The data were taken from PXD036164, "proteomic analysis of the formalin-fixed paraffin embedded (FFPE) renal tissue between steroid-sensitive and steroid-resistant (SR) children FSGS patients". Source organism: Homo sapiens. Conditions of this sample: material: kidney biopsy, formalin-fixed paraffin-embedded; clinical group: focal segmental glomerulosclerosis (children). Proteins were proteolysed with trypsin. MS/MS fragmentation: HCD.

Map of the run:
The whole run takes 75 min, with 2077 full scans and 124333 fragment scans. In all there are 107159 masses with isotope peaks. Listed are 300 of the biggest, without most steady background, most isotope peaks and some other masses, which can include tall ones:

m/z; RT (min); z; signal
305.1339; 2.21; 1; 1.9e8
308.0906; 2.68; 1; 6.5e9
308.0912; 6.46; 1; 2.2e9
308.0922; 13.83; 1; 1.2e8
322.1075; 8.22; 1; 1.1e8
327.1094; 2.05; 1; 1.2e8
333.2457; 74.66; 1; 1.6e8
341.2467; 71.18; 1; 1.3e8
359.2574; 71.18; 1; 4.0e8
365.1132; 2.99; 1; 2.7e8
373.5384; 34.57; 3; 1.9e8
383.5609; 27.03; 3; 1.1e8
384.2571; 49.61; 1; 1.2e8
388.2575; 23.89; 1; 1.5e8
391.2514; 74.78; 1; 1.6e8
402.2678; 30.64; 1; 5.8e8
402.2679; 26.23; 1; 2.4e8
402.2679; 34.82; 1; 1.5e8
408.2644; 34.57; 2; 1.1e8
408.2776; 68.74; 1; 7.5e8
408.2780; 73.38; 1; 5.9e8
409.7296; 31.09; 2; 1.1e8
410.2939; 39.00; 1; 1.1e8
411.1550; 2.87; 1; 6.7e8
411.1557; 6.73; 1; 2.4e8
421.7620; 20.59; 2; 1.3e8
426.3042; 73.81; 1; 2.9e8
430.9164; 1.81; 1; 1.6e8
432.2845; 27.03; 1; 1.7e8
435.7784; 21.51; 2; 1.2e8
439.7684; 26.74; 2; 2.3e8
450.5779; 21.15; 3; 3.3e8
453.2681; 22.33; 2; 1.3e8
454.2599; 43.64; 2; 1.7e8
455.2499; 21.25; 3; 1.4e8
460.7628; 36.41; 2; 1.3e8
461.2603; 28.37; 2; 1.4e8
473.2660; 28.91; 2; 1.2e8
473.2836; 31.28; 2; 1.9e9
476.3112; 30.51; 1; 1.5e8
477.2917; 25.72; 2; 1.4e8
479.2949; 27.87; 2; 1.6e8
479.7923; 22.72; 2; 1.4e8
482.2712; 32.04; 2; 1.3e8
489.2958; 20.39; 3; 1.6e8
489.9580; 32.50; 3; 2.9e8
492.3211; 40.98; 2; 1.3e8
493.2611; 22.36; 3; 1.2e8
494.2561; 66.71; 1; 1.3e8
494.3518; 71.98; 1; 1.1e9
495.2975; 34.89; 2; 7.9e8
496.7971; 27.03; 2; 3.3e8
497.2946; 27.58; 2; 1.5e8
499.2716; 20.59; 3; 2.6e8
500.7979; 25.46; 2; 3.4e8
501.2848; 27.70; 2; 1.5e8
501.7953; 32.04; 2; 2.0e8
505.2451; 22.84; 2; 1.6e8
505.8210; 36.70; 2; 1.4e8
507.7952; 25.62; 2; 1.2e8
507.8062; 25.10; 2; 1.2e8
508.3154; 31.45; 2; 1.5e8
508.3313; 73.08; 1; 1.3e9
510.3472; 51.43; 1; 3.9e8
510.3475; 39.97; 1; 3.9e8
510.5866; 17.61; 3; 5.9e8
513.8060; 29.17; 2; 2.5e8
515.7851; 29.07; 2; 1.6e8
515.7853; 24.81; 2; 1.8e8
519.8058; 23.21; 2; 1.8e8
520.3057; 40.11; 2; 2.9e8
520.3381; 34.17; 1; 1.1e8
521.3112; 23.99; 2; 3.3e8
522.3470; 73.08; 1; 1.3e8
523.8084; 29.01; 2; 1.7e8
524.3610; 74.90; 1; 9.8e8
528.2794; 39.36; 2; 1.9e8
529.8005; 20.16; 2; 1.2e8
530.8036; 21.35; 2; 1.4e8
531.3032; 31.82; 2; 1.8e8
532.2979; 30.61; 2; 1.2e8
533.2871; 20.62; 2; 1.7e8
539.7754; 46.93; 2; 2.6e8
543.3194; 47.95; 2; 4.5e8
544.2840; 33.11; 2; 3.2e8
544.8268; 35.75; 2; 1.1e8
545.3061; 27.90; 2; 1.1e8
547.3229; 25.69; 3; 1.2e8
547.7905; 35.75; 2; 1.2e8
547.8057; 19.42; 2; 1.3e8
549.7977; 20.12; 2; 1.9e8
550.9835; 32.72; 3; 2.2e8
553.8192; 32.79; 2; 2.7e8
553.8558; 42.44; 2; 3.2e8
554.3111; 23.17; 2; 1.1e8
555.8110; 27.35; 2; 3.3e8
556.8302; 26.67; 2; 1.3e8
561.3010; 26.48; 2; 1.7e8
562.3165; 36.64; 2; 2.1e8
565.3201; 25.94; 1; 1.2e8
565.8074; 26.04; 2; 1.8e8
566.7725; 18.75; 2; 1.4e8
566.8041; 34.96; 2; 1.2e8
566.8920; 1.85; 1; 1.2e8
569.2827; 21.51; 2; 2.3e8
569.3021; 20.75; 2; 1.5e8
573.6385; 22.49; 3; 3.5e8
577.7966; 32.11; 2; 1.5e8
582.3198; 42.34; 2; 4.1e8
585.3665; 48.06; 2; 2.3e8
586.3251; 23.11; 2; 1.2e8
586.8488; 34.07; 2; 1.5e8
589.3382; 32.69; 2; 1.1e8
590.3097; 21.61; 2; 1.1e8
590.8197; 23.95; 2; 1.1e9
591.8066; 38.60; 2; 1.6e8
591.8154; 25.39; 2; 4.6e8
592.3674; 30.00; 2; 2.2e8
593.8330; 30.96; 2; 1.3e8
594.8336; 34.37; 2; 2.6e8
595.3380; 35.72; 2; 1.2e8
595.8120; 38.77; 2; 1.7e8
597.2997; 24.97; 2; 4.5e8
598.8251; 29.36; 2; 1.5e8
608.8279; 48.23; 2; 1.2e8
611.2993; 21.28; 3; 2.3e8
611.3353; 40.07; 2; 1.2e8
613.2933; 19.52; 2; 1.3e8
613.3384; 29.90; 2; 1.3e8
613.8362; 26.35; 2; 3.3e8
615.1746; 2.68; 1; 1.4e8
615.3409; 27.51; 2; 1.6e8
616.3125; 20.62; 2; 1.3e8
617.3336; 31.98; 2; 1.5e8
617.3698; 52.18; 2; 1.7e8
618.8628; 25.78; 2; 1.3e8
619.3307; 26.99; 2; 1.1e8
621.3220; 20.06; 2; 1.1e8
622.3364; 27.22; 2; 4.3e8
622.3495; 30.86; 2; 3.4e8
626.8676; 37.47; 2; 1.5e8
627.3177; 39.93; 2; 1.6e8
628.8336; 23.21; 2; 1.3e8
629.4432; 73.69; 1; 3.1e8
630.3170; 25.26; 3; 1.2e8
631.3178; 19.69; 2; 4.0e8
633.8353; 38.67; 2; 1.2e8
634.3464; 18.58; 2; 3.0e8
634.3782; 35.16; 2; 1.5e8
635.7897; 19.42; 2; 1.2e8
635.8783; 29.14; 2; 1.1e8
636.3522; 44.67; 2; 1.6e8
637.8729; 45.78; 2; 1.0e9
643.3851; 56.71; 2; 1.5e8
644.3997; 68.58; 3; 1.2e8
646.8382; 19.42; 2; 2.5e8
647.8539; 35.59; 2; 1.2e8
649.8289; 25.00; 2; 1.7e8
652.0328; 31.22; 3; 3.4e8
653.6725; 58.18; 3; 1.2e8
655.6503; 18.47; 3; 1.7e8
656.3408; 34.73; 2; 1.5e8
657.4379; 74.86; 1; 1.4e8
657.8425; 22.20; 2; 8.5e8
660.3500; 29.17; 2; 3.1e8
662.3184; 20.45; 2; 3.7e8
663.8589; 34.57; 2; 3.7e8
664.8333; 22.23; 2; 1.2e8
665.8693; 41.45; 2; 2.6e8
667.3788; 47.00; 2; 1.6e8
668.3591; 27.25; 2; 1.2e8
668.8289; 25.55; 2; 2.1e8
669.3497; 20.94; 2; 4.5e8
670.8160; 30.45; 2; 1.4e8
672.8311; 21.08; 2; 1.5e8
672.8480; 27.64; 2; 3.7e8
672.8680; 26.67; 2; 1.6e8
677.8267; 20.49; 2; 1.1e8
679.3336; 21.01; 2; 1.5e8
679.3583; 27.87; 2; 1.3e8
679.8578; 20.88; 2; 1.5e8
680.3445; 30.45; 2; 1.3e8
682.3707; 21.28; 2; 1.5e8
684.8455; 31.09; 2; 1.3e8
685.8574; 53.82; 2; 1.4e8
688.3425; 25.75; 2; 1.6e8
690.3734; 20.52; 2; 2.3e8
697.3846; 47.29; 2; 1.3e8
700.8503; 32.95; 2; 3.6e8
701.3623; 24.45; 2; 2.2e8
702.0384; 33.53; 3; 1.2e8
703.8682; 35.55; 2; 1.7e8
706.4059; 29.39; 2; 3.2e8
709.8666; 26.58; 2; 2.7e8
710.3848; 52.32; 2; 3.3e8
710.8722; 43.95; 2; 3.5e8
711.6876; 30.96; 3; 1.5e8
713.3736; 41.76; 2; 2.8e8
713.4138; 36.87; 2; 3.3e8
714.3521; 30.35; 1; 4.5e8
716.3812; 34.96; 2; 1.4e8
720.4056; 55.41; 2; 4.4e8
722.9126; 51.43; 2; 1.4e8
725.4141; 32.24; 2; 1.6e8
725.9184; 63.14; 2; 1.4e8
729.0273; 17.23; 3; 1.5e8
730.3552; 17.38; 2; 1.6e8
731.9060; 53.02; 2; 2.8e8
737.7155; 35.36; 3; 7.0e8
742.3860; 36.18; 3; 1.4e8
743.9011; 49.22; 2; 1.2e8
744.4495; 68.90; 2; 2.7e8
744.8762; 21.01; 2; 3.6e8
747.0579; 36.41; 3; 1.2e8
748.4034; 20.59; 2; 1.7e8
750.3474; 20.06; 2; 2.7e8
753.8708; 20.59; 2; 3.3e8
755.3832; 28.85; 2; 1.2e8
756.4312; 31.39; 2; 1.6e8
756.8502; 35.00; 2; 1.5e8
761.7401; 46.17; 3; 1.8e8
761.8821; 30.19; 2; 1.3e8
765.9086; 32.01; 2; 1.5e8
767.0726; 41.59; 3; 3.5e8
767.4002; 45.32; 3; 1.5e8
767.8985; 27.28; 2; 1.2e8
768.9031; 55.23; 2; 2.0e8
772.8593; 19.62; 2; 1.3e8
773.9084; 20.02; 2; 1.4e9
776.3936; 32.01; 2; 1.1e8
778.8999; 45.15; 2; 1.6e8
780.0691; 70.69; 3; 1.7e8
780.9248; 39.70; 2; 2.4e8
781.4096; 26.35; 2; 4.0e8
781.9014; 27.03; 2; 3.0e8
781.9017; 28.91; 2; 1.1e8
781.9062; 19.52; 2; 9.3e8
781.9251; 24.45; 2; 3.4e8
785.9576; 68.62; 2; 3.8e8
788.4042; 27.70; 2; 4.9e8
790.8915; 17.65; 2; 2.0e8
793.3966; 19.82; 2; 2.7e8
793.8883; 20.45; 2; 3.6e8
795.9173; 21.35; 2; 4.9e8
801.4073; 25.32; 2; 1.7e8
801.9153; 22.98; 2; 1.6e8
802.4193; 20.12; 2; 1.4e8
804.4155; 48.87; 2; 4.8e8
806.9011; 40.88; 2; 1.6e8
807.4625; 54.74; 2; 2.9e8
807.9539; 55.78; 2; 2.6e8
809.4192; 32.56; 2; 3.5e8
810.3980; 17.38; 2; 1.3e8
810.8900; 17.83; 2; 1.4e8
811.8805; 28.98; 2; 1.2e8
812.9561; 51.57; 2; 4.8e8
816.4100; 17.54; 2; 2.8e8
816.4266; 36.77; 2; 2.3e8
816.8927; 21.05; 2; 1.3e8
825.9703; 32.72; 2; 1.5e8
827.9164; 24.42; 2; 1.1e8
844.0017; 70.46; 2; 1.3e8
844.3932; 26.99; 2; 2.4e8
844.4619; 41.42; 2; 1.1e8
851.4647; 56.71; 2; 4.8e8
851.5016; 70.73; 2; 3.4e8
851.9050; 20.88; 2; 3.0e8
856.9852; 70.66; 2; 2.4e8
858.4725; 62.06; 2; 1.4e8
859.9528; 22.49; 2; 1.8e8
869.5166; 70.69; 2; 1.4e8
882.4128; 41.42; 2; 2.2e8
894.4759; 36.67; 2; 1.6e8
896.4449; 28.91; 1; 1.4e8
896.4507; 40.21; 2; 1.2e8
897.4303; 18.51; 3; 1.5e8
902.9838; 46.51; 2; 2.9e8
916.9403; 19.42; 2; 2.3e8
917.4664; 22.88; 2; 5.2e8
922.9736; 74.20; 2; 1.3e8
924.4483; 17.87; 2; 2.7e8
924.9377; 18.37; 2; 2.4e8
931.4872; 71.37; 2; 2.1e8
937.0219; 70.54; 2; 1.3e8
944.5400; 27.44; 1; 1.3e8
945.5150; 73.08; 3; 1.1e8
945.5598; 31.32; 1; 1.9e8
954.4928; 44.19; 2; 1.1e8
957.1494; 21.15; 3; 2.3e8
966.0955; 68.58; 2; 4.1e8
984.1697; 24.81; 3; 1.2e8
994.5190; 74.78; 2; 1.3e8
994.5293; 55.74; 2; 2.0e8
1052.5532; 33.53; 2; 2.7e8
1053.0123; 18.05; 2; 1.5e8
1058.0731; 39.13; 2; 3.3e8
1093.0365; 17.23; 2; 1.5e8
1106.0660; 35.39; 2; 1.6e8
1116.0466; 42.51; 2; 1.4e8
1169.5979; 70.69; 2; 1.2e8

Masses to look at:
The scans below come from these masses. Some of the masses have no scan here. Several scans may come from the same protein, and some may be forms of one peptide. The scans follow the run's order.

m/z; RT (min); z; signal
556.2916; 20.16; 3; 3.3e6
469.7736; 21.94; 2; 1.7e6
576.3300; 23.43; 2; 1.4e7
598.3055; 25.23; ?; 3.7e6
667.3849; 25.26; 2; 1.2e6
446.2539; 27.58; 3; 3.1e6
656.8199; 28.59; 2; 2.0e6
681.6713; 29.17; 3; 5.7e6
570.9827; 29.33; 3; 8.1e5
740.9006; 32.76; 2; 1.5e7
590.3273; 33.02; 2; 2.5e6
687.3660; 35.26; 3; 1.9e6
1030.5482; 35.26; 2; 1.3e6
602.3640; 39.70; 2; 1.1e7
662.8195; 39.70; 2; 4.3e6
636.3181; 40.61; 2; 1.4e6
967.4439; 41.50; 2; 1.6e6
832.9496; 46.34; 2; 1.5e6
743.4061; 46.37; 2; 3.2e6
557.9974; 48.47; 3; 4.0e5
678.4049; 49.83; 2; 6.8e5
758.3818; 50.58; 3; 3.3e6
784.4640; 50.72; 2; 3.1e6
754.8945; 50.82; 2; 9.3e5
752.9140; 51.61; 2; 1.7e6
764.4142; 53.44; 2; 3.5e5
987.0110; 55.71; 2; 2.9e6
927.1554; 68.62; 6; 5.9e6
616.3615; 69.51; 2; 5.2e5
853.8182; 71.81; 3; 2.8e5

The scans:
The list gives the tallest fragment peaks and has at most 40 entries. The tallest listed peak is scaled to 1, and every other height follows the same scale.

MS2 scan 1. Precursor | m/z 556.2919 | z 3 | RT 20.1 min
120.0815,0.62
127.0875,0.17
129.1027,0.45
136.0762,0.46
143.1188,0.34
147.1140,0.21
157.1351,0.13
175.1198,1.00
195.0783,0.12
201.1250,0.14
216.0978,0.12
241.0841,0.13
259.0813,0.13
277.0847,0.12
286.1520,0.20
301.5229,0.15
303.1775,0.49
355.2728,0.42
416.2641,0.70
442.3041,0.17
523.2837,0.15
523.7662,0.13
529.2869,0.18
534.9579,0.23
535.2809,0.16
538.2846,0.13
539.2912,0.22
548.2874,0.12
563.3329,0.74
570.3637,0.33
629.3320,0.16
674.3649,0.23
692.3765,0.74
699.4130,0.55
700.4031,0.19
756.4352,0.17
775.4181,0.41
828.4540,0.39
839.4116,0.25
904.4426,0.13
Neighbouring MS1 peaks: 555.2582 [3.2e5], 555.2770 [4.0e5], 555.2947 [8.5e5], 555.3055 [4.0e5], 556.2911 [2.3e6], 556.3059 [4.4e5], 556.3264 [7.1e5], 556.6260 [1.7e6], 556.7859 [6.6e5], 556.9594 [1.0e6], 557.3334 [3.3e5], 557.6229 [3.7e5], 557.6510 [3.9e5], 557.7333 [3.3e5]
Identified fragments: y1 (175.1198), y2 (303.1775), y3 (416.2641), y4 (563.3329), y5 (692.3765), y6 (839.4116), b3 (355.2728), b4 (442.3041), b5 (570.3637), b6 (699.4130), b7 (828.4540), y2-17 (286.1520), y5-18 (674.3649), y6-64 (775.4181), precursor-64^3 (534.9579), internal SQ (216.0978), internal EM[Oxidation] (277.0847), immonium F (120.0815)
Peptide call: K[Methyl]LVSQEEM[Oxidation]EFIQR, probability 75%
Protein: Alpha-ketoglutarate dehydrogenase component 4 (KGD4, P82909), if the peptide is right

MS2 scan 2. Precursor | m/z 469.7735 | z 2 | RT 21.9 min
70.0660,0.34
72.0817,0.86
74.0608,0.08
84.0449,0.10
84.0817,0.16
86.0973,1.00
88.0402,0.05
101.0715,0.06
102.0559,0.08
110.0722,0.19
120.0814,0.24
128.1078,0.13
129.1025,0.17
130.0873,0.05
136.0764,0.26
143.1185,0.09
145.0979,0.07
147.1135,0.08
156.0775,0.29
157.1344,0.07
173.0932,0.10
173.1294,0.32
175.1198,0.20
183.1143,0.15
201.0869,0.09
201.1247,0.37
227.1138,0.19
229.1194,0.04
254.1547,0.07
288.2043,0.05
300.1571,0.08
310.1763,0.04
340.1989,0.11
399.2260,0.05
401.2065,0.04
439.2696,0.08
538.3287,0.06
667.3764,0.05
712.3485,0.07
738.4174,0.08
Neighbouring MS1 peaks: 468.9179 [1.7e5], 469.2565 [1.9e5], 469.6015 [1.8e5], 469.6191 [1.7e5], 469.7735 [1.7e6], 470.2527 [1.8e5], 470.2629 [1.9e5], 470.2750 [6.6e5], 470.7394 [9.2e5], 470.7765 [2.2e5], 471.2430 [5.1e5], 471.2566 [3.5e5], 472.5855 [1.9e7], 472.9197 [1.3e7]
Identified fragments: y1 (156.0775), y2 (227.1138), y3 (340.1989), y4 (439.2696), y5 (538.3287), y6 (667.3764), y7 (738.4174), b2 (201.1247), b4 (401.2065), b2-18 (183.1143), b3-18 (254.1547), a2 (173.1294), internal TA-28 (145.0979), internal TA (173.0932), internal AE (201.0869), internal EV (229.1194), internal AEV (300.1571), internal AEVV (399.2260), immonium V (72.0817), immonium T (74.0608), immonium E-18 (84.0449), immonium L/I (86.0973), immonium E (102.0559), immonium H (110.0722)
Peptide call: VTAEVVLAH, probability 99%
Protein: Dolichyl-diphosphooligosaccharide--protein glycosyltransferase subunit 1 (RPN1, P04843)

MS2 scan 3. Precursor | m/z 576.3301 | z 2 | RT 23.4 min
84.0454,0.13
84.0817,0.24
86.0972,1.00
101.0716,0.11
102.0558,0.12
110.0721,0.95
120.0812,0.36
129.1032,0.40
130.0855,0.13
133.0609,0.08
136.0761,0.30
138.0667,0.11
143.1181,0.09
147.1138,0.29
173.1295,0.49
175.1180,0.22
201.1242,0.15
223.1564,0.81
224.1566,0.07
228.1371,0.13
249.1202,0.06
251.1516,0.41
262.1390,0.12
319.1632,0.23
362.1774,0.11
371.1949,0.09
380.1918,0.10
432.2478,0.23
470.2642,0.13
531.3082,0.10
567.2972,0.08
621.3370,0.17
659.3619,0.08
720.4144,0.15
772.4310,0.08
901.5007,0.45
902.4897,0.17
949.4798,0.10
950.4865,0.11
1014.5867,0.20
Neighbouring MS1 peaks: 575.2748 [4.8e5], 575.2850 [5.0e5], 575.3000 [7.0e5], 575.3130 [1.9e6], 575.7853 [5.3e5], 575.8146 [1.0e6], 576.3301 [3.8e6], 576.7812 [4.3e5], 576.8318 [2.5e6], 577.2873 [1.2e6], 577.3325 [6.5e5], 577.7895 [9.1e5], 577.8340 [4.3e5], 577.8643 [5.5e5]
Identified fragments: y1 (147.1138), y2 (262.1390), y3 (319.1632), y4 (432.2478), y5 (531.3082), y6 (659.3619), y8 (901.5007), y9 (1014.5867), b2 (251.1516), b3 (380.1918), b5 (621.3370), b6 (720.4144), y1-18 (129.1032), y1-17 (130.0855), b3-18 (362.1774), a2 (223.1564), internal QV (228.1371), internal EIQ (371.1949), internal EIQV (470.2642), immonium E-18 (84.0454), immonium K-17 (84.0817), immonium L/I (86.0972), immonium Q (101.0716), immonium E (102.0558), immonium H (110.0721)
Peptide call: HIEIQVLGDK, probability 99%
Protein: Propionyl-CoA carboxylase alpha chain, mitochondrial (PCCA, P05165)

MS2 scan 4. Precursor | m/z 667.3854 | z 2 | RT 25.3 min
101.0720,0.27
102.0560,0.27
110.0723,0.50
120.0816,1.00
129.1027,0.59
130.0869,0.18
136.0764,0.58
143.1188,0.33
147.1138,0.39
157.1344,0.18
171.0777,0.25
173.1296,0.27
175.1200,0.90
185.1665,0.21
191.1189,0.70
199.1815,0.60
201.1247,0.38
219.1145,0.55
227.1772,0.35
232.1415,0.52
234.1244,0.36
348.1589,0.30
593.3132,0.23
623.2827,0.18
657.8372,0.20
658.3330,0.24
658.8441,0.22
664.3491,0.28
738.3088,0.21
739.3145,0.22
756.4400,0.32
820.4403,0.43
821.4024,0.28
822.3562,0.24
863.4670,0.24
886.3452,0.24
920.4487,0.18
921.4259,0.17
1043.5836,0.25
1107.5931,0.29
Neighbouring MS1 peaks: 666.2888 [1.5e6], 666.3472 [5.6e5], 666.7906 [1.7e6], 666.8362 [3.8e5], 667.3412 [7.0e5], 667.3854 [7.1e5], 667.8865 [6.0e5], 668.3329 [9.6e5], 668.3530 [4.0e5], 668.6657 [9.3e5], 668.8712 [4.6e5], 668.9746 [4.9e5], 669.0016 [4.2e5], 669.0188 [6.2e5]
Identified fragments: y1 (175.1200), y2 (232.1415), y5 (593.3132), y6 (664.3491), y7 (820.4403), y10 (1107.5931), b2 (227.1772), y7-64 (756.4400), a2 (199.1815)
Peptide call: ILSTVK[Formyl]ATM[Oxidation]LGR, probability 90%
Protein: Vinculin (VCL, P18206)

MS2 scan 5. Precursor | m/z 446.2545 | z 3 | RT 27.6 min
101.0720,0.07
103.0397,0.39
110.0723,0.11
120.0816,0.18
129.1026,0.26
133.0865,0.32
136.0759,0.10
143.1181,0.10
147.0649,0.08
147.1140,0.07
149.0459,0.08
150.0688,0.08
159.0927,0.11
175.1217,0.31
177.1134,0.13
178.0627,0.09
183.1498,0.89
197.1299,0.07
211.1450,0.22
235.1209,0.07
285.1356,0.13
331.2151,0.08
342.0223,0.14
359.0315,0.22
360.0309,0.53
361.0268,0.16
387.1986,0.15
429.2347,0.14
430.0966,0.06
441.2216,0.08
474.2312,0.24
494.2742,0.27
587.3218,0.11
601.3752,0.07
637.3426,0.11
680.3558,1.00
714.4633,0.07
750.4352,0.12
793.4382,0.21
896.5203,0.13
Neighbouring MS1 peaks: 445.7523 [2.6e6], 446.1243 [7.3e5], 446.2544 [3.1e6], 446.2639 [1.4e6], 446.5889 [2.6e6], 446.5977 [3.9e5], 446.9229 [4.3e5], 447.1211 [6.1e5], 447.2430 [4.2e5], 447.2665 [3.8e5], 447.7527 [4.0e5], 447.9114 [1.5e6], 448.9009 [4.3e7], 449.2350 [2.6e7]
Identified fragments: y1 (175.1217), y3 (387.1986), y4 (474.2312), y5 (587.3218), y8 (896.5203), b4 (441.2216), b6 (637.3426), b7 (750.4352), a2 (129.1026), immonium H (110.0723), immonium F (120.0816)
Peptide call: GVFHPVIISPDR, probability 99%
Protein: Aldehyde oxidase (AOX1, Q06278)

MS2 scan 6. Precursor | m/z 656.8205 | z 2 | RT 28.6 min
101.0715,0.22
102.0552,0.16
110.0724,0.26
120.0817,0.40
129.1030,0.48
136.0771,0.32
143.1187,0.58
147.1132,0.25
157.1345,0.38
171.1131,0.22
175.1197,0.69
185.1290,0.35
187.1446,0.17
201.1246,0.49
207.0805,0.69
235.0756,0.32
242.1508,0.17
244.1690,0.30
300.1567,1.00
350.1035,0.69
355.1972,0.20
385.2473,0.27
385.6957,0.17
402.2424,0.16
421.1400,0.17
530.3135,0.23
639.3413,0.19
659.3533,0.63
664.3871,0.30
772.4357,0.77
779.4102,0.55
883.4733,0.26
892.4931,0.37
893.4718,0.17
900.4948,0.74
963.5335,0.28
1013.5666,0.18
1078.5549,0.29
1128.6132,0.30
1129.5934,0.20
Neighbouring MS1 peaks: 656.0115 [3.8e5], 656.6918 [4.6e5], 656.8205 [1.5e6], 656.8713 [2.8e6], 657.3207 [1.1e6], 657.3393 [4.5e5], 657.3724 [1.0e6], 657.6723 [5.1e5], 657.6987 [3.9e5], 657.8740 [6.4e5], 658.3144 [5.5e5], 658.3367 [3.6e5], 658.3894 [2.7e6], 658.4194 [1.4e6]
Identified fragments: y1 (175.1197), y5 (664.3871), y6 (779.4102), y7 (892.4931), y8 (963.5335), y9 (1078.5549), b2 (235.0756), b3 (350.1035), b4 (421.1400), a2 (207.0805), internal DAL (300.1567), immonium Y (136.0771)
Peptide call: M[Dioxidation]ADALDNYVIR, probability 85%
Protein: Propionyl-CoA carboxylase alpha chain, mitochondrial (PCCA, P05165)

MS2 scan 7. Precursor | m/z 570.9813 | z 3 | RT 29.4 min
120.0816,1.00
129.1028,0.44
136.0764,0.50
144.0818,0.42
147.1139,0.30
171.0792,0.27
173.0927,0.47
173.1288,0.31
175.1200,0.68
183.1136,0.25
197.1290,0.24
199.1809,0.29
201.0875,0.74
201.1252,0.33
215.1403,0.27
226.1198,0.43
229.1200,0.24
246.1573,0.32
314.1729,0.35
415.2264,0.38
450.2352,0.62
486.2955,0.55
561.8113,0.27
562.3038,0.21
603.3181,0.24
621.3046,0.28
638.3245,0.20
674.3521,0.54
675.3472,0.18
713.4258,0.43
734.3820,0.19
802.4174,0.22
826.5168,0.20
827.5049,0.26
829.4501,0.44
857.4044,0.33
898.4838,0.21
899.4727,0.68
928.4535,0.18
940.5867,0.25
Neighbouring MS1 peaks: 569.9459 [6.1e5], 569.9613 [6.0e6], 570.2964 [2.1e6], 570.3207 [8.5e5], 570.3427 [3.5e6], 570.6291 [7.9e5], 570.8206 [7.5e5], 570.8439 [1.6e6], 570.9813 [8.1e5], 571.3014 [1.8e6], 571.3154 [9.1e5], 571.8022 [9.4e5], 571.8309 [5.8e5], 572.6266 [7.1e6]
Identified fragments: y1 (175.1200), y4 (450.2352), y7 (621.3046), y8 (734.3820), y9 (928.4535), b2 (201.1252), b2-18 (183.1136), a2 (173.1288)
Peptide call: VTAEVVLAH[Carbamidomethyl]LGGGSTSR, probability 35%
Protein: Dolichyl-diphosphooligosaccharide--protein glycosyltransferase subunit 1 (RPN1, P04843), if the peptide is right

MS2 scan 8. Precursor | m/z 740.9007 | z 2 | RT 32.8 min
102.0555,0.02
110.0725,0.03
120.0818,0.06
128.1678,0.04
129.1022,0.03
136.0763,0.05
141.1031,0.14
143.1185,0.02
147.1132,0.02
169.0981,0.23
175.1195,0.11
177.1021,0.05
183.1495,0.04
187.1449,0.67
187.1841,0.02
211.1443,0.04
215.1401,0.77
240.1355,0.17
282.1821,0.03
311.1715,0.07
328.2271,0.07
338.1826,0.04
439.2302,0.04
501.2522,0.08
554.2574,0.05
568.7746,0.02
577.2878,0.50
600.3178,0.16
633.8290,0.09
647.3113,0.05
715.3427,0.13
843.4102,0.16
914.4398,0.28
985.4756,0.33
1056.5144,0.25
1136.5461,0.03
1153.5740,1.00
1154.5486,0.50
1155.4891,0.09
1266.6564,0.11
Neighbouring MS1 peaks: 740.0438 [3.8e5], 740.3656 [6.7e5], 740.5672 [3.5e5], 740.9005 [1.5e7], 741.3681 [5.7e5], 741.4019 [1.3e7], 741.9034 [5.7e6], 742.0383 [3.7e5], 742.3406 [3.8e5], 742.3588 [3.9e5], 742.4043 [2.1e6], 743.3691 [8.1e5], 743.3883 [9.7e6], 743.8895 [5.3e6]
Identified fragments: y1 (175.1195), y2 (338.1826), y3 (501.2522), y4 (600.3178), y5 (715.3427), y6 (843.4102), y7 (914.4398), y8 (985.4756), y9 (1056.5144), y10 (1153.5740), y10^2 (577.2878), y11 (1266.6564), y11^2 (633.8290), b2 (215.1401), b3 (328.2271), y10-17 (1136.5461), y10-17^2 (568.7746), a2 (187.1449), internal PA-28 (141.1031), internal PA (169.0981), internal LP-28 (183.1495), internal LP (211.1443), internal PAA (240.1355), internal LPA (282.1821), internal PAAA (311.1715), internal PAAAQ (439.2302), internal PAAAQD (554.2574), immonium Y (136.0763)
Peptide call: TILPAAAQDVYYR, probability 99%
Protein: Dolichyl-diphosphooligosaccharide--protein glycosyltransferase subunit 1 (RPN1, P04843)

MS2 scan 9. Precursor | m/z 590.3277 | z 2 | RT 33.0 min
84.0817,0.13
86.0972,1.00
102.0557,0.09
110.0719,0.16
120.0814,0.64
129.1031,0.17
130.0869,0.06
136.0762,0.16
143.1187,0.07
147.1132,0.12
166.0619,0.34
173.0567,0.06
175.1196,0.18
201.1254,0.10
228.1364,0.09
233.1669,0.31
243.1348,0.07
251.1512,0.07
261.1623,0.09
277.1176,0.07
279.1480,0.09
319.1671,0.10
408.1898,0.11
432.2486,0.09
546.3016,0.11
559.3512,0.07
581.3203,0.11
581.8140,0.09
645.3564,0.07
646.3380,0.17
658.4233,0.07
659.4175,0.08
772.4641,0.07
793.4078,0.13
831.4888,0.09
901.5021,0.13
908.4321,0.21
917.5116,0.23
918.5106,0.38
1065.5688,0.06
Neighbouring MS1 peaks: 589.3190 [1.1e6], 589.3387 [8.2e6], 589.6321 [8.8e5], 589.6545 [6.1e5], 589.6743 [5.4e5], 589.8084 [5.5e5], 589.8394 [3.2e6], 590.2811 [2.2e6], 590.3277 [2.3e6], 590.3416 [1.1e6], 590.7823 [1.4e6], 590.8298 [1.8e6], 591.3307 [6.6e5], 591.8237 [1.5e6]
Relative to scan 3, this peptide measures about 28.00 Da heavier. Recurring here: that scan's y1, y3, y4 and y8. Shifted by that mass: scan 3's b2 to 279.1480, b3 to 408.1898.
Identified fragments: y1 (147.1132), y3 (319.1671), y4 (432.2486), y7 (772.4641), y8 (901.5021), b1 (166.0619), b2 (279.1480), b3 (408.1898), b8 (918.5106), y1-18 (129.1031), y1-17 (130.0869), a2 (251.1512), precursor-18^2 (581.3203), precursor-17^2 (581.8140), internal GD (173.0567), internal QV (228.1364), internal IE (243.1348), immonium K-17 (84.0817), immonium L/I (86.0972), immonium E (102.0557), immonium H (110.0719)
Peptide call: [Formyl]-HIEIQVLGDK, probability 90%
Protein: Propionyl-CoA carboxylase alpha chain, mitochondrial (PCCA, P05165)

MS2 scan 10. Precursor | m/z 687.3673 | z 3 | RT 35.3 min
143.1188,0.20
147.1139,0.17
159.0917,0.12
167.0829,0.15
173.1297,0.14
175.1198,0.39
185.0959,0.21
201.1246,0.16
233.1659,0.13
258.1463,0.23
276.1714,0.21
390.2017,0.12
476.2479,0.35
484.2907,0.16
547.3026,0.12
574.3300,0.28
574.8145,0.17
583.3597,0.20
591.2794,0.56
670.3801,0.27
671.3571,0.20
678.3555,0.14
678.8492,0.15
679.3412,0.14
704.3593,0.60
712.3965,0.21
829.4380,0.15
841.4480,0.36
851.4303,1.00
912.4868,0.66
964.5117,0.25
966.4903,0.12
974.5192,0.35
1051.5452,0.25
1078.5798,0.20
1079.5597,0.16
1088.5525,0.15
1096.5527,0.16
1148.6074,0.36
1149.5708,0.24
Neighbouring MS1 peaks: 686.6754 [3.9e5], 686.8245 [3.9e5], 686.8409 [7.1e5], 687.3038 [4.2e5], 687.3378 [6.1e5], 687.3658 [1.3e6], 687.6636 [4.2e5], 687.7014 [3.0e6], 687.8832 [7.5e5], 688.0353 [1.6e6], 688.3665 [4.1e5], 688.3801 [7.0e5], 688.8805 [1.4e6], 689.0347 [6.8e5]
Identified fragments: y1 (175.1198), y2 (276.1714), y4 (476.2479), y5 (591.2794), y6 (704.3593), y7 (851.4303), y8 (964.5117), y9 (1051.5452), y10 (1148.6074), y10^2 (574.8145), b4 (484.2907), b5 (583.3597), b6 (712.3965), b7 (841.4480), b8 (912.4868), b10 (1096.5527), y15-18^2 (829.4380), b10-17 (1079.5597), internal SI-28 (173.1297), internal SI (201.1246)
Peptide call: NQK[Methyl]VVEEAPSIFLDAETR, probability 85%
Protein: Propionyl-CoA carboxylase alpha chain, mitochondrial (PCCA, P05165)

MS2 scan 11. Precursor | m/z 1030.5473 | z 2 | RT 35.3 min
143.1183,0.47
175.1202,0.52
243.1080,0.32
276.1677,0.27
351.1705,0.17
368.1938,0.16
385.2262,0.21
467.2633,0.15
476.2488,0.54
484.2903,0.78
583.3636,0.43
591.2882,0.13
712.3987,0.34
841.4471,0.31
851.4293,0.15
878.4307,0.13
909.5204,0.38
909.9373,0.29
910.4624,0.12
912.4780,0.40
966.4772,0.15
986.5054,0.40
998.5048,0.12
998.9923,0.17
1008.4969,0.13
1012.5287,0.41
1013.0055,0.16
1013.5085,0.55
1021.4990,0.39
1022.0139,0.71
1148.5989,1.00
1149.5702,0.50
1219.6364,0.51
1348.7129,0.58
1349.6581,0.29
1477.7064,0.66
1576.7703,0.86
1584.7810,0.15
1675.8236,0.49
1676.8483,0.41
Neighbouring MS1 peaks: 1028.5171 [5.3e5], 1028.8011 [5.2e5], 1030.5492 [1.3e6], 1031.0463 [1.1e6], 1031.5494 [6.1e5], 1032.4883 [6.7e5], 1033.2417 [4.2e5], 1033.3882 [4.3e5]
Same neutral mass as scan 10, at another charge and at about the same time. Shared peaks include scan 10's b6, b7, b8, y1, y2, y4, y7 and y10.
Identified fragments: y1 (175.1202), y2 (276.1677), y4 (476.2488), y7 (851.4293), y10 (1148.5989), y11 (1219.6364), y13 (1477.7064), y14 (1576.7703), y15 (1675.8236), b2 (243.1080), b3 (385.2262), b4 (484.2903), b5 (583.3636), b6 (712.3987), b7 (841.4471), b8 (912.4780), b3-17 (368.1938), b4-17 (467.2633), precursor-17^2 (1022.0139)
Peptide call: NQK[Methyl]VVEEAPSIFLDAETR, probability 90%
Protein: Propionyl-CoA carboxylase alpha chain, mitochondrial (PCCA, P05165)

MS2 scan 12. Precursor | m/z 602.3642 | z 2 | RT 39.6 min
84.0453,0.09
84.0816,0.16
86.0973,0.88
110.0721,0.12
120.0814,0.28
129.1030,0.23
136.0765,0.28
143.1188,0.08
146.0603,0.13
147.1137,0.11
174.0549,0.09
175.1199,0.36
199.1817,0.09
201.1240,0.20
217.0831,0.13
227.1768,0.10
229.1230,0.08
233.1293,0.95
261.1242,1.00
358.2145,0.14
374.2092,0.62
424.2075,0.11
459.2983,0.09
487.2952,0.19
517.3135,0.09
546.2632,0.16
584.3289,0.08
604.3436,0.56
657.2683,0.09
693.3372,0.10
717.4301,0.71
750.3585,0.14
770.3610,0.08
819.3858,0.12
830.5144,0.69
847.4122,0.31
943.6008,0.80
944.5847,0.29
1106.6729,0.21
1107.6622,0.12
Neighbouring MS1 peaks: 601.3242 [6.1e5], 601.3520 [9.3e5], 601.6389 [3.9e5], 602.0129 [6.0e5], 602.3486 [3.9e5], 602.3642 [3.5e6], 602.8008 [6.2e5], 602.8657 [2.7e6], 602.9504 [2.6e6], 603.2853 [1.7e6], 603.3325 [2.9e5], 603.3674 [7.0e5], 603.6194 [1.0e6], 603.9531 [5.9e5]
Identified fragments: y1 (175.1199), y4 (517.3135), y5 (604.3436), y6 (717.4301), y7 (830.5144), y8 (943.6008), y9 (1106.6729), b2 (261.1242), b3 (374.2092), b4 (487.2952), a2 (233.1293), a4 (459.2983), internal LL-28 (199.1817), internal IS (201.1240), internal LL (227.1768), immonium Q-17 (84.0453), immonium L/I (86.0973), immonium Y (136.0765)
Peptide call: PYLLISTQIR, probability 99%
Protein: GTP cyclohydrolase 1 feedback regulatory protein (GCHFR, P30047)

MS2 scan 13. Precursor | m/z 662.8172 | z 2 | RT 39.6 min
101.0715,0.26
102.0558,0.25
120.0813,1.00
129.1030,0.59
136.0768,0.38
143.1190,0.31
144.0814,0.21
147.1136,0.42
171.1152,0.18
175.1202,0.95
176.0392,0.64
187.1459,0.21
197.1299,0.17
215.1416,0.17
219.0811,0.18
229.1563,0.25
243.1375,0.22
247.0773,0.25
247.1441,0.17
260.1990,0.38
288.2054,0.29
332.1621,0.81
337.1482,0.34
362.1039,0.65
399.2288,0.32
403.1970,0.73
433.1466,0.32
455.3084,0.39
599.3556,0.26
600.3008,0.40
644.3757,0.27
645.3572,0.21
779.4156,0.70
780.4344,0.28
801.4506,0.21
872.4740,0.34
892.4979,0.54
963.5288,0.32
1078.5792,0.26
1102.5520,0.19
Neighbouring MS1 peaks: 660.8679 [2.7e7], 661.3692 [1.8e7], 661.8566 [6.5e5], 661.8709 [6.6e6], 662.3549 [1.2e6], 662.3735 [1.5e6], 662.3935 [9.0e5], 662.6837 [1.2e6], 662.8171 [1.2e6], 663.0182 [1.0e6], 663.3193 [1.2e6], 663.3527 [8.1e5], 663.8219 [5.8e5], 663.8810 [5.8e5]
Against scan 6, the neutral mass is about 11.99 Da heavier. Recurring here: scan 6's y1, y6, y7 and y8. Moved by the same mass: scan 6's b3 to 362.1039.
Identified fragments: y1 (175.1202), y2 (288.2054), y6 (779.4156), y7 (892.4979), y8 (963.5288), b1 (176.0392), b2 (247.0773), b3 (362.1039), b4 (433.1466), a2 (219.0811), immonium Y (136.0768)
Peptide call: [Formyl]-M[Oxidation]ADALDNYVIR, probability 90%
Protein: Propionyl-CoA carboxylase alpha chain, mitochondrial (PCCA, P05165)

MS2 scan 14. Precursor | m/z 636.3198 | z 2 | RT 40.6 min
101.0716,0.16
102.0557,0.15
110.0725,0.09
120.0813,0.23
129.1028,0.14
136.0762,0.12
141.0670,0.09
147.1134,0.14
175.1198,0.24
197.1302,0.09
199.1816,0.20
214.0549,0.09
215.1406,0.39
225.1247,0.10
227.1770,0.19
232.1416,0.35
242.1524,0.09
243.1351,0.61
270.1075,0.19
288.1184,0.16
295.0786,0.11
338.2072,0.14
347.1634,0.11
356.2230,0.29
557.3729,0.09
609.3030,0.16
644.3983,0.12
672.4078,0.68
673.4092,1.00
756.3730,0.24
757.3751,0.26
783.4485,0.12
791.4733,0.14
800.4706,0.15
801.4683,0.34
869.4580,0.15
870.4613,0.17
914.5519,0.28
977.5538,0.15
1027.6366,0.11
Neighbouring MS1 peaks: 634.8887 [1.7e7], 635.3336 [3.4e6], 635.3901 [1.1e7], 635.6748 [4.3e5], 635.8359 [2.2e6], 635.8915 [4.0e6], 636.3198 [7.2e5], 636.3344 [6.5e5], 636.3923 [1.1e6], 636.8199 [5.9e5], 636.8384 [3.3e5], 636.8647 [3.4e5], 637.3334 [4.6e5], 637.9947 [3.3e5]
Identified fragments: y1 (147.1134), y5 (557.3729), y6 (644.3983), y7 (791.4733), y8 (977.5538), b2 (295.0786), y1-18 (129.1028), immonium F (120.0813)
Peptide call: M[Oxidation]M[Oxidation]WFSPVTLK, probability 90%
Protein: Aldehyde oxidase (AOX1, Q06278)

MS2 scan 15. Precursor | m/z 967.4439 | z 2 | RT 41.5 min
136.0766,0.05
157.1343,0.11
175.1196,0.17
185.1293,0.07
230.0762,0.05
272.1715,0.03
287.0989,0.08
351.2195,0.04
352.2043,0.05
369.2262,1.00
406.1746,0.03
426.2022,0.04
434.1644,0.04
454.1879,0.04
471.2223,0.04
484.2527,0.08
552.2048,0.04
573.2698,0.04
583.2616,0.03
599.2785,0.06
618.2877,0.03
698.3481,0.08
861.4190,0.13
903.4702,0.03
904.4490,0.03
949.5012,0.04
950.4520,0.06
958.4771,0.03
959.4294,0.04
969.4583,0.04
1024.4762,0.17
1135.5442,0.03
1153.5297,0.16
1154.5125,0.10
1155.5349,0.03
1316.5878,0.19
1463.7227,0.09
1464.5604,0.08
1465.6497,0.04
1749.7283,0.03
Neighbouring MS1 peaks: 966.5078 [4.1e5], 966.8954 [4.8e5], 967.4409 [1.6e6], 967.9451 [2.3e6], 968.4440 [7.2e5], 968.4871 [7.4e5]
Identified fragments: y1 (175.1196), y2 (272.1715), y3 (369.2262), y4 (484.2527), y5 (599.2785), y6 (698.3481), y7 (861.4190), y8 (1024.4762), y9 (1153.5297), y10 (1316.5878), y14 (1749.7283), b2 (185.1293), b5 (471.2223), b6 (618.2877), y3-17 (352.2043), b5-17 (454.1879), a2 (157.1343), internal N[Deamidated]N (230.0762), internal GN[Deamidated]N (287.0989), internal YYV (426.2022), immonium Y (136.0766)
Peptide call: ALGN[Deamidated]NFYEYYVDDPPR, probability 50% or ALGNN[Deamidated]FYEYYVDDPPR, probability 45%
Protein: GTP cyclohydrolase 1 feedback regulatory protein (GCHFR, P30047)

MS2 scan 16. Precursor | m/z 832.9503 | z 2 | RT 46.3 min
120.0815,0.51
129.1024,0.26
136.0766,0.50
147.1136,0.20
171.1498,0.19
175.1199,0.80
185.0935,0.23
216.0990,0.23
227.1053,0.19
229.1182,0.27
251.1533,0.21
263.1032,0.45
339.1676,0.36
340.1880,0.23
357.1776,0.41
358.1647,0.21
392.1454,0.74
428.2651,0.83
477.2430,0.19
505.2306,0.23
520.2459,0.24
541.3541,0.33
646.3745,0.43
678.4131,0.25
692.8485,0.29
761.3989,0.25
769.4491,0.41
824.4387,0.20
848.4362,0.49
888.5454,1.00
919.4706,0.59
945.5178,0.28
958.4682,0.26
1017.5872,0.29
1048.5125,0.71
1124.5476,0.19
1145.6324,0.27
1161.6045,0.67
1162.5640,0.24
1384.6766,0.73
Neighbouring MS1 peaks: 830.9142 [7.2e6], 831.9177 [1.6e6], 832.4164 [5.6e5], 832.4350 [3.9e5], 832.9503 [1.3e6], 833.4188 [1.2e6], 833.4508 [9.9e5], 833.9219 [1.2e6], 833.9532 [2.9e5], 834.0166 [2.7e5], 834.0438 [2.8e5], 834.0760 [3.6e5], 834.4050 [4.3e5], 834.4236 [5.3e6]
Identified fragments: y1 (175.1199), y4 (428.2651), y5 (541.3541), y6 (678.4131), y8 (888.5454), y9 (1017.5872), y10 (1145.6324), b2 (229.1182), b3 (357.1776), b4 (520.2459), b9 (1124.5476), b3-18 (339.1676), precursor-17^2 (824.4387), internal EPL (340.1880), immonium Y (136.0766)
Peptide call: [Formyl]-LSQYQEPLHLPGVR, probability 85%
Protein: Propionyl-CoA carboxylase alpha chain, mitochondrial (PCCA, P05165)

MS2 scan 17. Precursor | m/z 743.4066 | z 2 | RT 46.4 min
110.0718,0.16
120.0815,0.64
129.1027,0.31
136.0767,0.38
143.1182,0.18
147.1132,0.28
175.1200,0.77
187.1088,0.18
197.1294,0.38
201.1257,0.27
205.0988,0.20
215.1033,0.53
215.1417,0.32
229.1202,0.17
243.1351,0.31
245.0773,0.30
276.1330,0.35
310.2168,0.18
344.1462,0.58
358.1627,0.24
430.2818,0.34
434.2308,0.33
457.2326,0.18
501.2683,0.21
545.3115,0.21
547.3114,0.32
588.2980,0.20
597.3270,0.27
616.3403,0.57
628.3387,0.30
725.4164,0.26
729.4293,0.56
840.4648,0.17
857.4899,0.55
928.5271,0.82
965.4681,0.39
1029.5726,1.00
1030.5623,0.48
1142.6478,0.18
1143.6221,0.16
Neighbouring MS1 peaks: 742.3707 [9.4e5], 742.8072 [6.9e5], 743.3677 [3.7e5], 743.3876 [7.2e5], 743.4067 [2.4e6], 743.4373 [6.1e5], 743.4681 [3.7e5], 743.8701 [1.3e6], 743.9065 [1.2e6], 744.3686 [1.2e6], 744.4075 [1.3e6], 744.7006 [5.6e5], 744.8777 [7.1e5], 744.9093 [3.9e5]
Identified fragments: y1 (175.1200), y4 (430.2818), y5 (545.3115), y6 (616.3403), y7 (729.4293), y8 (857.4899), y9 (928.5271), y10 (1029.5726), y11 (1142.6478), b2 (215.1033), b3 (344.1462), b4 (457.2326), y8-17 (840.4648), a2 (187.1088), internal LT-18 (197.1294), internal DL-28 (201.1257), internal LT (215.1417), internal DL (229.1202), internal Q[Deamidated]L (243.1351), internal DQ[Deamidated] (245.0773), internal DQ[Deamidated]L (358.1627)
Peptide call: VDQ[Deamidated]LTAQLADLAAR, probability 99%
Protein: Vinculin (VCL, P18206)

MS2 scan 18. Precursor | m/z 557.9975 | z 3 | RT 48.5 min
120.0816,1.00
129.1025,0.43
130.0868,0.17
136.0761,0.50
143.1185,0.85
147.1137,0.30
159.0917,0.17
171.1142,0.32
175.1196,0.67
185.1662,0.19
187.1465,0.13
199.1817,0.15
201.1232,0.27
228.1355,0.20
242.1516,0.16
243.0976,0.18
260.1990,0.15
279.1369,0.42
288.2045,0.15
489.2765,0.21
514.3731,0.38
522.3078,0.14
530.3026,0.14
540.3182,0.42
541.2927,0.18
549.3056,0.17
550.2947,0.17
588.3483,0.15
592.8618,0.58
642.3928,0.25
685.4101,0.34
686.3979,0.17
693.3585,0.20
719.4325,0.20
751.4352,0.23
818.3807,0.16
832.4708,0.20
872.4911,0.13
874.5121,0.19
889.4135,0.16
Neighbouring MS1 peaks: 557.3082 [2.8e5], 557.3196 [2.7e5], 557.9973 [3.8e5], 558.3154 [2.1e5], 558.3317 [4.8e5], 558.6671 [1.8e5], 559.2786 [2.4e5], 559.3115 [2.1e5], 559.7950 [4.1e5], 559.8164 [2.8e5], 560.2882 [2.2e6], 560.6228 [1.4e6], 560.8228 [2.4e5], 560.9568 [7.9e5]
Identified fragments: y1 (175.1196), y5 (489.2765), y6 (588.3483), y7 (685.4101), y8 (832.4708), y11^2 (592.8618), y12^2 (642.3928), y14^2 (751.4352), b2 (171.1142), b3 (242.1516), y14-64^2 (719.4325), a2 (143.1185), internal GLG (228.1355), immonium F (120.0816)
Peptide call: GLAM[Oxidation]VPLK[Methyl]FPVGLGSR, probability 85%
Protein: Aldehyde oxidase (AOX1, Q06278)

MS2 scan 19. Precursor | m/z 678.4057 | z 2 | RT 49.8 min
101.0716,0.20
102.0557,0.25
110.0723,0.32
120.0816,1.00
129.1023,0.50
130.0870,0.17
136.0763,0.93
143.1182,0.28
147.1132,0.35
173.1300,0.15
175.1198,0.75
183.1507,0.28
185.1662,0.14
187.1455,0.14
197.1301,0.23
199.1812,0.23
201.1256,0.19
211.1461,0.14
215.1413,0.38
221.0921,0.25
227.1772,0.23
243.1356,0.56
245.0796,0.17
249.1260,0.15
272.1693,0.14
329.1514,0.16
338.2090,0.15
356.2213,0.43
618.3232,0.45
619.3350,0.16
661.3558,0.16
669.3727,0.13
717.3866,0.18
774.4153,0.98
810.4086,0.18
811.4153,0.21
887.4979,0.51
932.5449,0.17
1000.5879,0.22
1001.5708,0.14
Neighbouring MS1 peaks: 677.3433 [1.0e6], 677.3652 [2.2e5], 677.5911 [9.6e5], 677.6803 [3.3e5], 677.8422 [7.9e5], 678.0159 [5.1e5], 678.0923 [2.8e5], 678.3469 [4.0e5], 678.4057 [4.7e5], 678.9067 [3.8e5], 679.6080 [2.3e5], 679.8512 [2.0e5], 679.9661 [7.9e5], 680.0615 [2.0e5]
Identified fragments: y1 (175.1198), y6 (618.3232), y7 (717.3866), y8 (774.4153), y9 (887.4979), y10 (1000.5879), b2 (243.1356), b3 (356.2213), b3-18 (338.2090), a1 (102.0557), a2 (215.1413)
Peptide call: ELLLLGVGSEAVR, probability 99%
Protein: von Willebrand factor A domain-containing protein 2 (VWA2, Q5GFL6)

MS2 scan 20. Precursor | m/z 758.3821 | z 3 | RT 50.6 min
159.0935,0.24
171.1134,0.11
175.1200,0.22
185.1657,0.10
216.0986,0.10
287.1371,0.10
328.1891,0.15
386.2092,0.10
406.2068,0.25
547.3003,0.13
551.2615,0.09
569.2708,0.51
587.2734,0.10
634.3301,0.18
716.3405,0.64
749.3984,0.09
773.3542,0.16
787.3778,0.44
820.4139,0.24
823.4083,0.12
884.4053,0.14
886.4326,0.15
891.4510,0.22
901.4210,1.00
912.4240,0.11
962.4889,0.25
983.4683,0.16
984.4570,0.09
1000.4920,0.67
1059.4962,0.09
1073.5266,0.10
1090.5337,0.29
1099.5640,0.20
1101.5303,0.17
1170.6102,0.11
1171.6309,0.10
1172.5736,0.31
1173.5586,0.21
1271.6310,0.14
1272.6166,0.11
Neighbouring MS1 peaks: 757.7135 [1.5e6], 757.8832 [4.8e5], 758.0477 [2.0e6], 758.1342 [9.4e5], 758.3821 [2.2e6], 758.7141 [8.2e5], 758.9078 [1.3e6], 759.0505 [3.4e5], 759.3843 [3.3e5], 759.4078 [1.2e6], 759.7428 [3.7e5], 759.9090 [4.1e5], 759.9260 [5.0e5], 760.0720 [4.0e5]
Identified fragments: y9 (1101.5303), y9^2 (551.2615), y11 (1271.6310), b8 (787.3778), b12 (1172.5736), b10-18 (984.4570), immonium W (159.0935)
Peptide call: DISTSPVSSQAVWHLTNSSEK, probability 60%
Protein: Leucine-rich repeat-containing protein 53 (LRRC53, A6NM62), if the peptide is right

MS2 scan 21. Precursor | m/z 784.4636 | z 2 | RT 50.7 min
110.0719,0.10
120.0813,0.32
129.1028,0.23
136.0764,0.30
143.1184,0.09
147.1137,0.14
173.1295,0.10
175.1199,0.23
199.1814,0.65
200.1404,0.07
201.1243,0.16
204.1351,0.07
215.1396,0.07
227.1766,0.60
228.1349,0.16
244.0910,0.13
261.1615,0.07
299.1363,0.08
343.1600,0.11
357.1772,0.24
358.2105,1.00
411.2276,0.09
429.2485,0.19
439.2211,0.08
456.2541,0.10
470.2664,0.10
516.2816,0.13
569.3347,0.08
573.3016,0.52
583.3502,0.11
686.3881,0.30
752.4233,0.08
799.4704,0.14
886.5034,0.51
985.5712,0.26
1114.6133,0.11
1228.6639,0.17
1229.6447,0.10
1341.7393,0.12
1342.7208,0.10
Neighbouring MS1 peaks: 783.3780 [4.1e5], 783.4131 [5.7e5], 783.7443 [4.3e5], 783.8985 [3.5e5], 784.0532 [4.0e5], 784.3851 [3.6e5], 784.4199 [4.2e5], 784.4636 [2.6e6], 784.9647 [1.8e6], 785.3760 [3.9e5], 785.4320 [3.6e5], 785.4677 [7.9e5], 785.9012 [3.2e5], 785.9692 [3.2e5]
Identified fragments: y1 (147.1137), y2 (204.1351), y4 (358.2105), y5 (429.2485), y6 (516.2816), y7 (573.3016), y8 (686.3881), y9 (799.4704), y10 (886.5034), y11 (985.5712), y12 (1114.6133), y13 (1228.6639), y14 (1341.7393), b2 (227.1766), b5 (583.3502), y1-18 (129.1028), b7-17 (752.4233), a2 (199.1814), internal SL-28 (173.1295), internal LN-28 (200.1404), internal SL (201.1243), internal LN (228.1349), internal NEV (343.1600), internal LNE (357.1772), internal ILNE (470.2664)
Peptide call: LILNEVSLLGSAPGGK, probability 99%
Protein: Aldehyde oxidase (AOX1, Q06278)

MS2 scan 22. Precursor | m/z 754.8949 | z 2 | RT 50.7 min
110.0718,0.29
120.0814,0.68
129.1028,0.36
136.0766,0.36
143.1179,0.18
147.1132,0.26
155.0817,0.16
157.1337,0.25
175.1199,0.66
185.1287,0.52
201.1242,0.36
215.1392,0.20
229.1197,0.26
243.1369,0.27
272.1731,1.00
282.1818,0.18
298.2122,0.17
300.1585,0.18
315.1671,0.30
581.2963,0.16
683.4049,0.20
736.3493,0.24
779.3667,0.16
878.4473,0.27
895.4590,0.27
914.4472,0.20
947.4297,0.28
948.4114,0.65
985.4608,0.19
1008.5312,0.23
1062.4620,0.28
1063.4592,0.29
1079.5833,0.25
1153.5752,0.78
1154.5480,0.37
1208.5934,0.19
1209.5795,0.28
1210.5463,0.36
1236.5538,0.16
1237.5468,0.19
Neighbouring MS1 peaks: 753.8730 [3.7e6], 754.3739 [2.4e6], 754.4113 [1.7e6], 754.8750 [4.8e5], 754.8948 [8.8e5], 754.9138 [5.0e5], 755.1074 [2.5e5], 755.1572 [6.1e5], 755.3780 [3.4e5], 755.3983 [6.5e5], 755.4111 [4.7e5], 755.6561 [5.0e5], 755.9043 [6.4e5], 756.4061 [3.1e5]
Relative to scan 8, the neutral mass is about 27.99 Da heavier. Recurring here: that scan's y1, y7, y8 and y10.
Identified fragments: y1 (175.1199), y7 (914.4472), y8 (985.4608), y10 (1153.5752), b2 (243.1369), b10 (1008.5312), a2 (215.1392), internal LPA (282.1818), immonium Y (136.0766)
Peptide call: [Formyl]-TILPAAAQDVYYR, probability 80%
Protein: Dolichyl-diphosphooligosaccharide--protein glycosyltransferase subunit 1 (RPN1, P04843), if the peptide is right

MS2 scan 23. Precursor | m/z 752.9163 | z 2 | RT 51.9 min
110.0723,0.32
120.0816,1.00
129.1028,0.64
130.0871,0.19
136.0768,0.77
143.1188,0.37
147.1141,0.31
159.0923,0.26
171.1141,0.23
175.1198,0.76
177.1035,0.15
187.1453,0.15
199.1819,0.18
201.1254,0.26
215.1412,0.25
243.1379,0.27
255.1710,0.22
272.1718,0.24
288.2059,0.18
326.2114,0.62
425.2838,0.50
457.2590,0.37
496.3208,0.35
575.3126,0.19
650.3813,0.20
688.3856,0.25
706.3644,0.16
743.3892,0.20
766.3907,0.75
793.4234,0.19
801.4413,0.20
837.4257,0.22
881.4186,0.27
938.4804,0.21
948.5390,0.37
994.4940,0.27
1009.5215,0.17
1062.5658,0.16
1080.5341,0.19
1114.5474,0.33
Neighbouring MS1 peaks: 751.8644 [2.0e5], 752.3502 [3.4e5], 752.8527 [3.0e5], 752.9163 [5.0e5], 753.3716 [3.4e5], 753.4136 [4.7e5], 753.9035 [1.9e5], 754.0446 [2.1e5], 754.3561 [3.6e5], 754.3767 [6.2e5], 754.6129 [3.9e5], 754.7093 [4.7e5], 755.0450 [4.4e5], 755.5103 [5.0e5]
Identified fragments: y1 (175.1198), y4 (457.2590), y7 (766.3907), y8 (837.4257), y9 (938.4804), y10 (1009.5215), y11 (1080.5341), b2 (255.1710), b3 (326.2114), b4 (425.2838), b5 (496.3208), y11-18 (1062.5658), b7-18 (650.3813)
Peptide call: [Formyl]-LLAVAATAPPDAPNR, probability 90%
Protein: Vinculin (VCL, P18206)

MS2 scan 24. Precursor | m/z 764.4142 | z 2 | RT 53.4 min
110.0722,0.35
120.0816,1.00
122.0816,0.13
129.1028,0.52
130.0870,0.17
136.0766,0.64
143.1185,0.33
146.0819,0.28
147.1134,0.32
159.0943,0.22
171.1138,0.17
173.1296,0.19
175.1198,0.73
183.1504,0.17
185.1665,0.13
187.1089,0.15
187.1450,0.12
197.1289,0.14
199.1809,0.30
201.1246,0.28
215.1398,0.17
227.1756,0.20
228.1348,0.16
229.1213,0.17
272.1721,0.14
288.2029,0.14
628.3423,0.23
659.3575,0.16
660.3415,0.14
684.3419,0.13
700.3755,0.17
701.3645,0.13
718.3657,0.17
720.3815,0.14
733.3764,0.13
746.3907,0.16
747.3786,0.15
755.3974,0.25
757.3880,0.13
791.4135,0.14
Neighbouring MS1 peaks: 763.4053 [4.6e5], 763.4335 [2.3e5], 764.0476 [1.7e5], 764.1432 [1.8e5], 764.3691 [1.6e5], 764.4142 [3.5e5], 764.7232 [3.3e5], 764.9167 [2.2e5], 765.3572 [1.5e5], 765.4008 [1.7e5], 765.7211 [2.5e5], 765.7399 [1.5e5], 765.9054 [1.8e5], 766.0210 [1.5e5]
Identified fragments: nothing assigned
Peptide call: unassigned

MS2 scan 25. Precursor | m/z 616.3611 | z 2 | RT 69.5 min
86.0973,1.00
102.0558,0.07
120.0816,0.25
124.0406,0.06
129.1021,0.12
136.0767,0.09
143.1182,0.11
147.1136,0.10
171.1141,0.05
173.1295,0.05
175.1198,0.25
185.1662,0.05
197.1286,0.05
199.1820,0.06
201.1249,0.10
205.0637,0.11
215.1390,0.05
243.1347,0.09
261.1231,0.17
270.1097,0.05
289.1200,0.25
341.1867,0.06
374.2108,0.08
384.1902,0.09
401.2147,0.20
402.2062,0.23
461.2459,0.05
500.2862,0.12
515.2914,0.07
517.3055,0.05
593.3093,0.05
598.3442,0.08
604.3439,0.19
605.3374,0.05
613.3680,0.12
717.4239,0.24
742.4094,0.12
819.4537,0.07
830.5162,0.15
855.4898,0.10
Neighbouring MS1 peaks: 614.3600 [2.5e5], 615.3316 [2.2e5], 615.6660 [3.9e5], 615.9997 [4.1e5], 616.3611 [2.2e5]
Compared with scan 12, the neutral mass is about 27.99 Da heavier. Recurring here: that scan's y1, y4, y5, y6 and y7. Moved by the same mass: scan 12's b2 to 289.1200, b3 to 402.2062, b4 to 515.2914.
Identified fragments: y1 (175.1198), y4 (517.3055), y5 (604.3439), y6 (717.4239), y7 (830.5162), b2 (289.1200), b3 (402.2062), b4 (515.2914), y4-17 (500.2862), b3-18 (384.1902), a2 (261.1231), a3 (374.2108), internal IS-28 (173.1295), internal IS (201.1249), immonium L/I (86.0973), immonium Y (136.0767)
Peptide call: [Formyl]-PYLLISTQIR, probability 85%
Protein: GTP cyclohydrolase 1 feedback regulatory protein (GCHFR, P30047)

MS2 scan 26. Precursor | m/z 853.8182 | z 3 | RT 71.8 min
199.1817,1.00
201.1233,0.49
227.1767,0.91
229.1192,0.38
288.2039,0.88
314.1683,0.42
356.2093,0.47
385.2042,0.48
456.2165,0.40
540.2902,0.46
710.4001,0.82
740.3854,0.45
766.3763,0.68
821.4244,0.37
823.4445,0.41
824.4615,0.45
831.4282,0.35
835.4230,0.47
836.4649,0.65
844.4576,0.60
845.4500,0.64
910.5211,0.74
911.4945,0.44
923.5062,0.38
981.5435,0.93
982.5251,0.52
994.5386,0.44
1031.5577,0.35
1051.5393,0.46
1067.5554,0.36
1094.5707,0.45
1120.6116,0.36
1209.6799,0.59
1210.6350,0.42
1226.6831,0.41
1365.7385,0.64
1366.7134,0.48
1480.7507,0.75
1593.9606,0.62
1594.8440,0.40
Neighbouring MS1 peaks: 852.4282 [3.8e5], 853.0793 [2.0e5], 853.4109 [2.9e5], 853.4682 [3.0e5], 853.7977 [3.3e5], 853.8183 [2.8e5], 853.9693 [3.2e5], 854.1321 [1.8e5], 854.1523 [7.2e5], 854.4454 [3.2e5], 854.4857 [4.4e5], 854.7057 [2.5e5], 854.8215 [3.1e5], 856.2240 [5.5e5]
Identified fragments: y2 (288.2039), y4 (540.2902), y6 (710.4001), y8 (910.5211), y9 (981.5435), y11 (1209.6799), y13 (1365.7385), y14 (1480.7507), y20^2 (1031.5577), b2 (227.1767), b8 (740.3854), y16-17^2 (845.4500), y19-17^2 (994.5386), b9-17 (836.4649), a2 (199.1817), internal SI (201.1233), internal ID (229.1192)
Peptide call: ILEAAGGQIIIDGVDIASIGLHDLR, probability 90%
Protein: ATP-binding cassette sub-family C member 2 (ABCC2, Q92887)

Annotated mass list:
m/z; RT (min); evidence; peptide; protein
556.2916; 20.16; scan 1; K[Methyl]LVSQEEM[Oxidation]EFIQR (uncertain); KGD4, if the peptide is right
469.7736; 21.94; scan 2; VTAEVVLAH; RPN1
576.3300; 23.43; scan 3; HIEIQVLGDK; PCCA
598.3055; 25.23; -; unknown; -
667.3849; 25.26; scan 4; ILSTVK[Formyl]ATM[Oxidation]LGR; VCL
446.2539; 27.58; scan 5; GVFHPVIISPDR; AOX1
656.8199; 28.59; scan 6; M[Dioxidation]ADALDNYVIR; PCCA
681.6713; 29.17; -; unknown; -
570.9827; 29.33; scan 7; VTAEVVLAH[Carbamidomethyl]LGGGSTSR (only a guess); RPN1, if the peptide is right
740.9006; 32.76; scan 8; TILPAAAQDVYYR; RPN1
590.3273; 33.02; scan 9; [Formyl]-HIEIQVLGDK; PCCA
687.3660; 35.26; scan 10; NQK[Methyl]VVEEAPSIFLDAETR; PCCA
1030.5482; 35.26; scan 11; NQK[Methyl]VVEEAPSIFLDAETR; PCCA
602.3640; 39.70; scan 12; PYLLISTQIR; GCHFR
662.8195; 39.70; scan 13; [Formyl]-M[Oxidation]ADALDNYVIR; PCCA
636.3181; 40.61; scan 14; M[Oxidation]M[Oxidation]WFSPVTLK; AOX1
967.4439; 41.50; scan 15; ALGN[Deamidated]NFYEYYVDDPPR (site uncertain); GCHFR
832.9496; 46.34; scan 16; [Formyl]-LSQYQEPLHLPGVR; PCCA
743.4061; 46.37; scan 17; VDQ[Deamidated]LTAQLADLAAR; VCL
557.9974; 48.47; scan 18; GLAM[Oxidation]VPLK[Methyl]FPVGLGSR; AOX1
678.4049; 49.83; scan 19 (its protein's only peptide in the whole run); ELLLLGVGSEAVR; VWA2 (rests on one peptide)
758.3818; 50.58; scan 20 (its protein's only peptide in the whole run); DISTSPVSSQAVWHLTNSSEK (uncertain); LRRC53, if the peptide is right (rests on one peptide)
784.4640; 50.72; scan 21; LILNEVSLLGSAPGGK; AOX1
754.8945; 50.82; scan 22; [Formyl]-TILPAAAQDVYYR (uncertain); RPN1, if the peptide is right
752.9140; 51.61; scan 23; [Formyl]-LLAVAATAPPDAPNR; VCL
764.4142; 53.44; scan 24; unknown; -
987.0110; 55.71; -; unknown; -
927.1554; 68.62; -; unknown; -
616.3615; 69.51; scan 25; [Formyl]-PYLLISTQIR; GCHFR
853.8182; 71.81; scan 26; ILEAAGGQIIIDGVDIASIGLHDLR; ABCC2

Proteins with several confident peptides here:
- Scans 2 and 8: 2 peptides of Dolichyl-diphosphooligosaccharide--protein glycosyltransferase subunit 1 (RPN1, P04843). These scans cover residues 49-57 and 282-294 of its 607 residues. Scans 7 and 22 may belong here too.
- Scans 3, 6, 9, 10, 11, 13 and 16: 4 peptides of Propionyl-CoA carboxylase alpha chain, mitochondrial (PCCA, P05165). These scans cover residues 269-278, 296-313, 417-430 and 466-476 of its 728 residues.
- Scans 4, 17 and 23: 3 peptides of Vinculin (VCL, P18206). These scans cover residues 548-561, 608-622 and 1065-1076 of its 1134 residues.
- Scans 5, 14, 18 and 21: 4 peptides of Aldehyde oxidase (AOX1, Q06278). These scans cover residues 241-250, 279-290, 496-511 and 1006-1021 of its 1338 residues.
- Scans 12, 15 and 25: 2 peptides of GTP cyclohydrolase 1 feedback regulatory protein (GCHFR, P30047). These scans cover residues 2-11 and 39-54 of its 84 residues.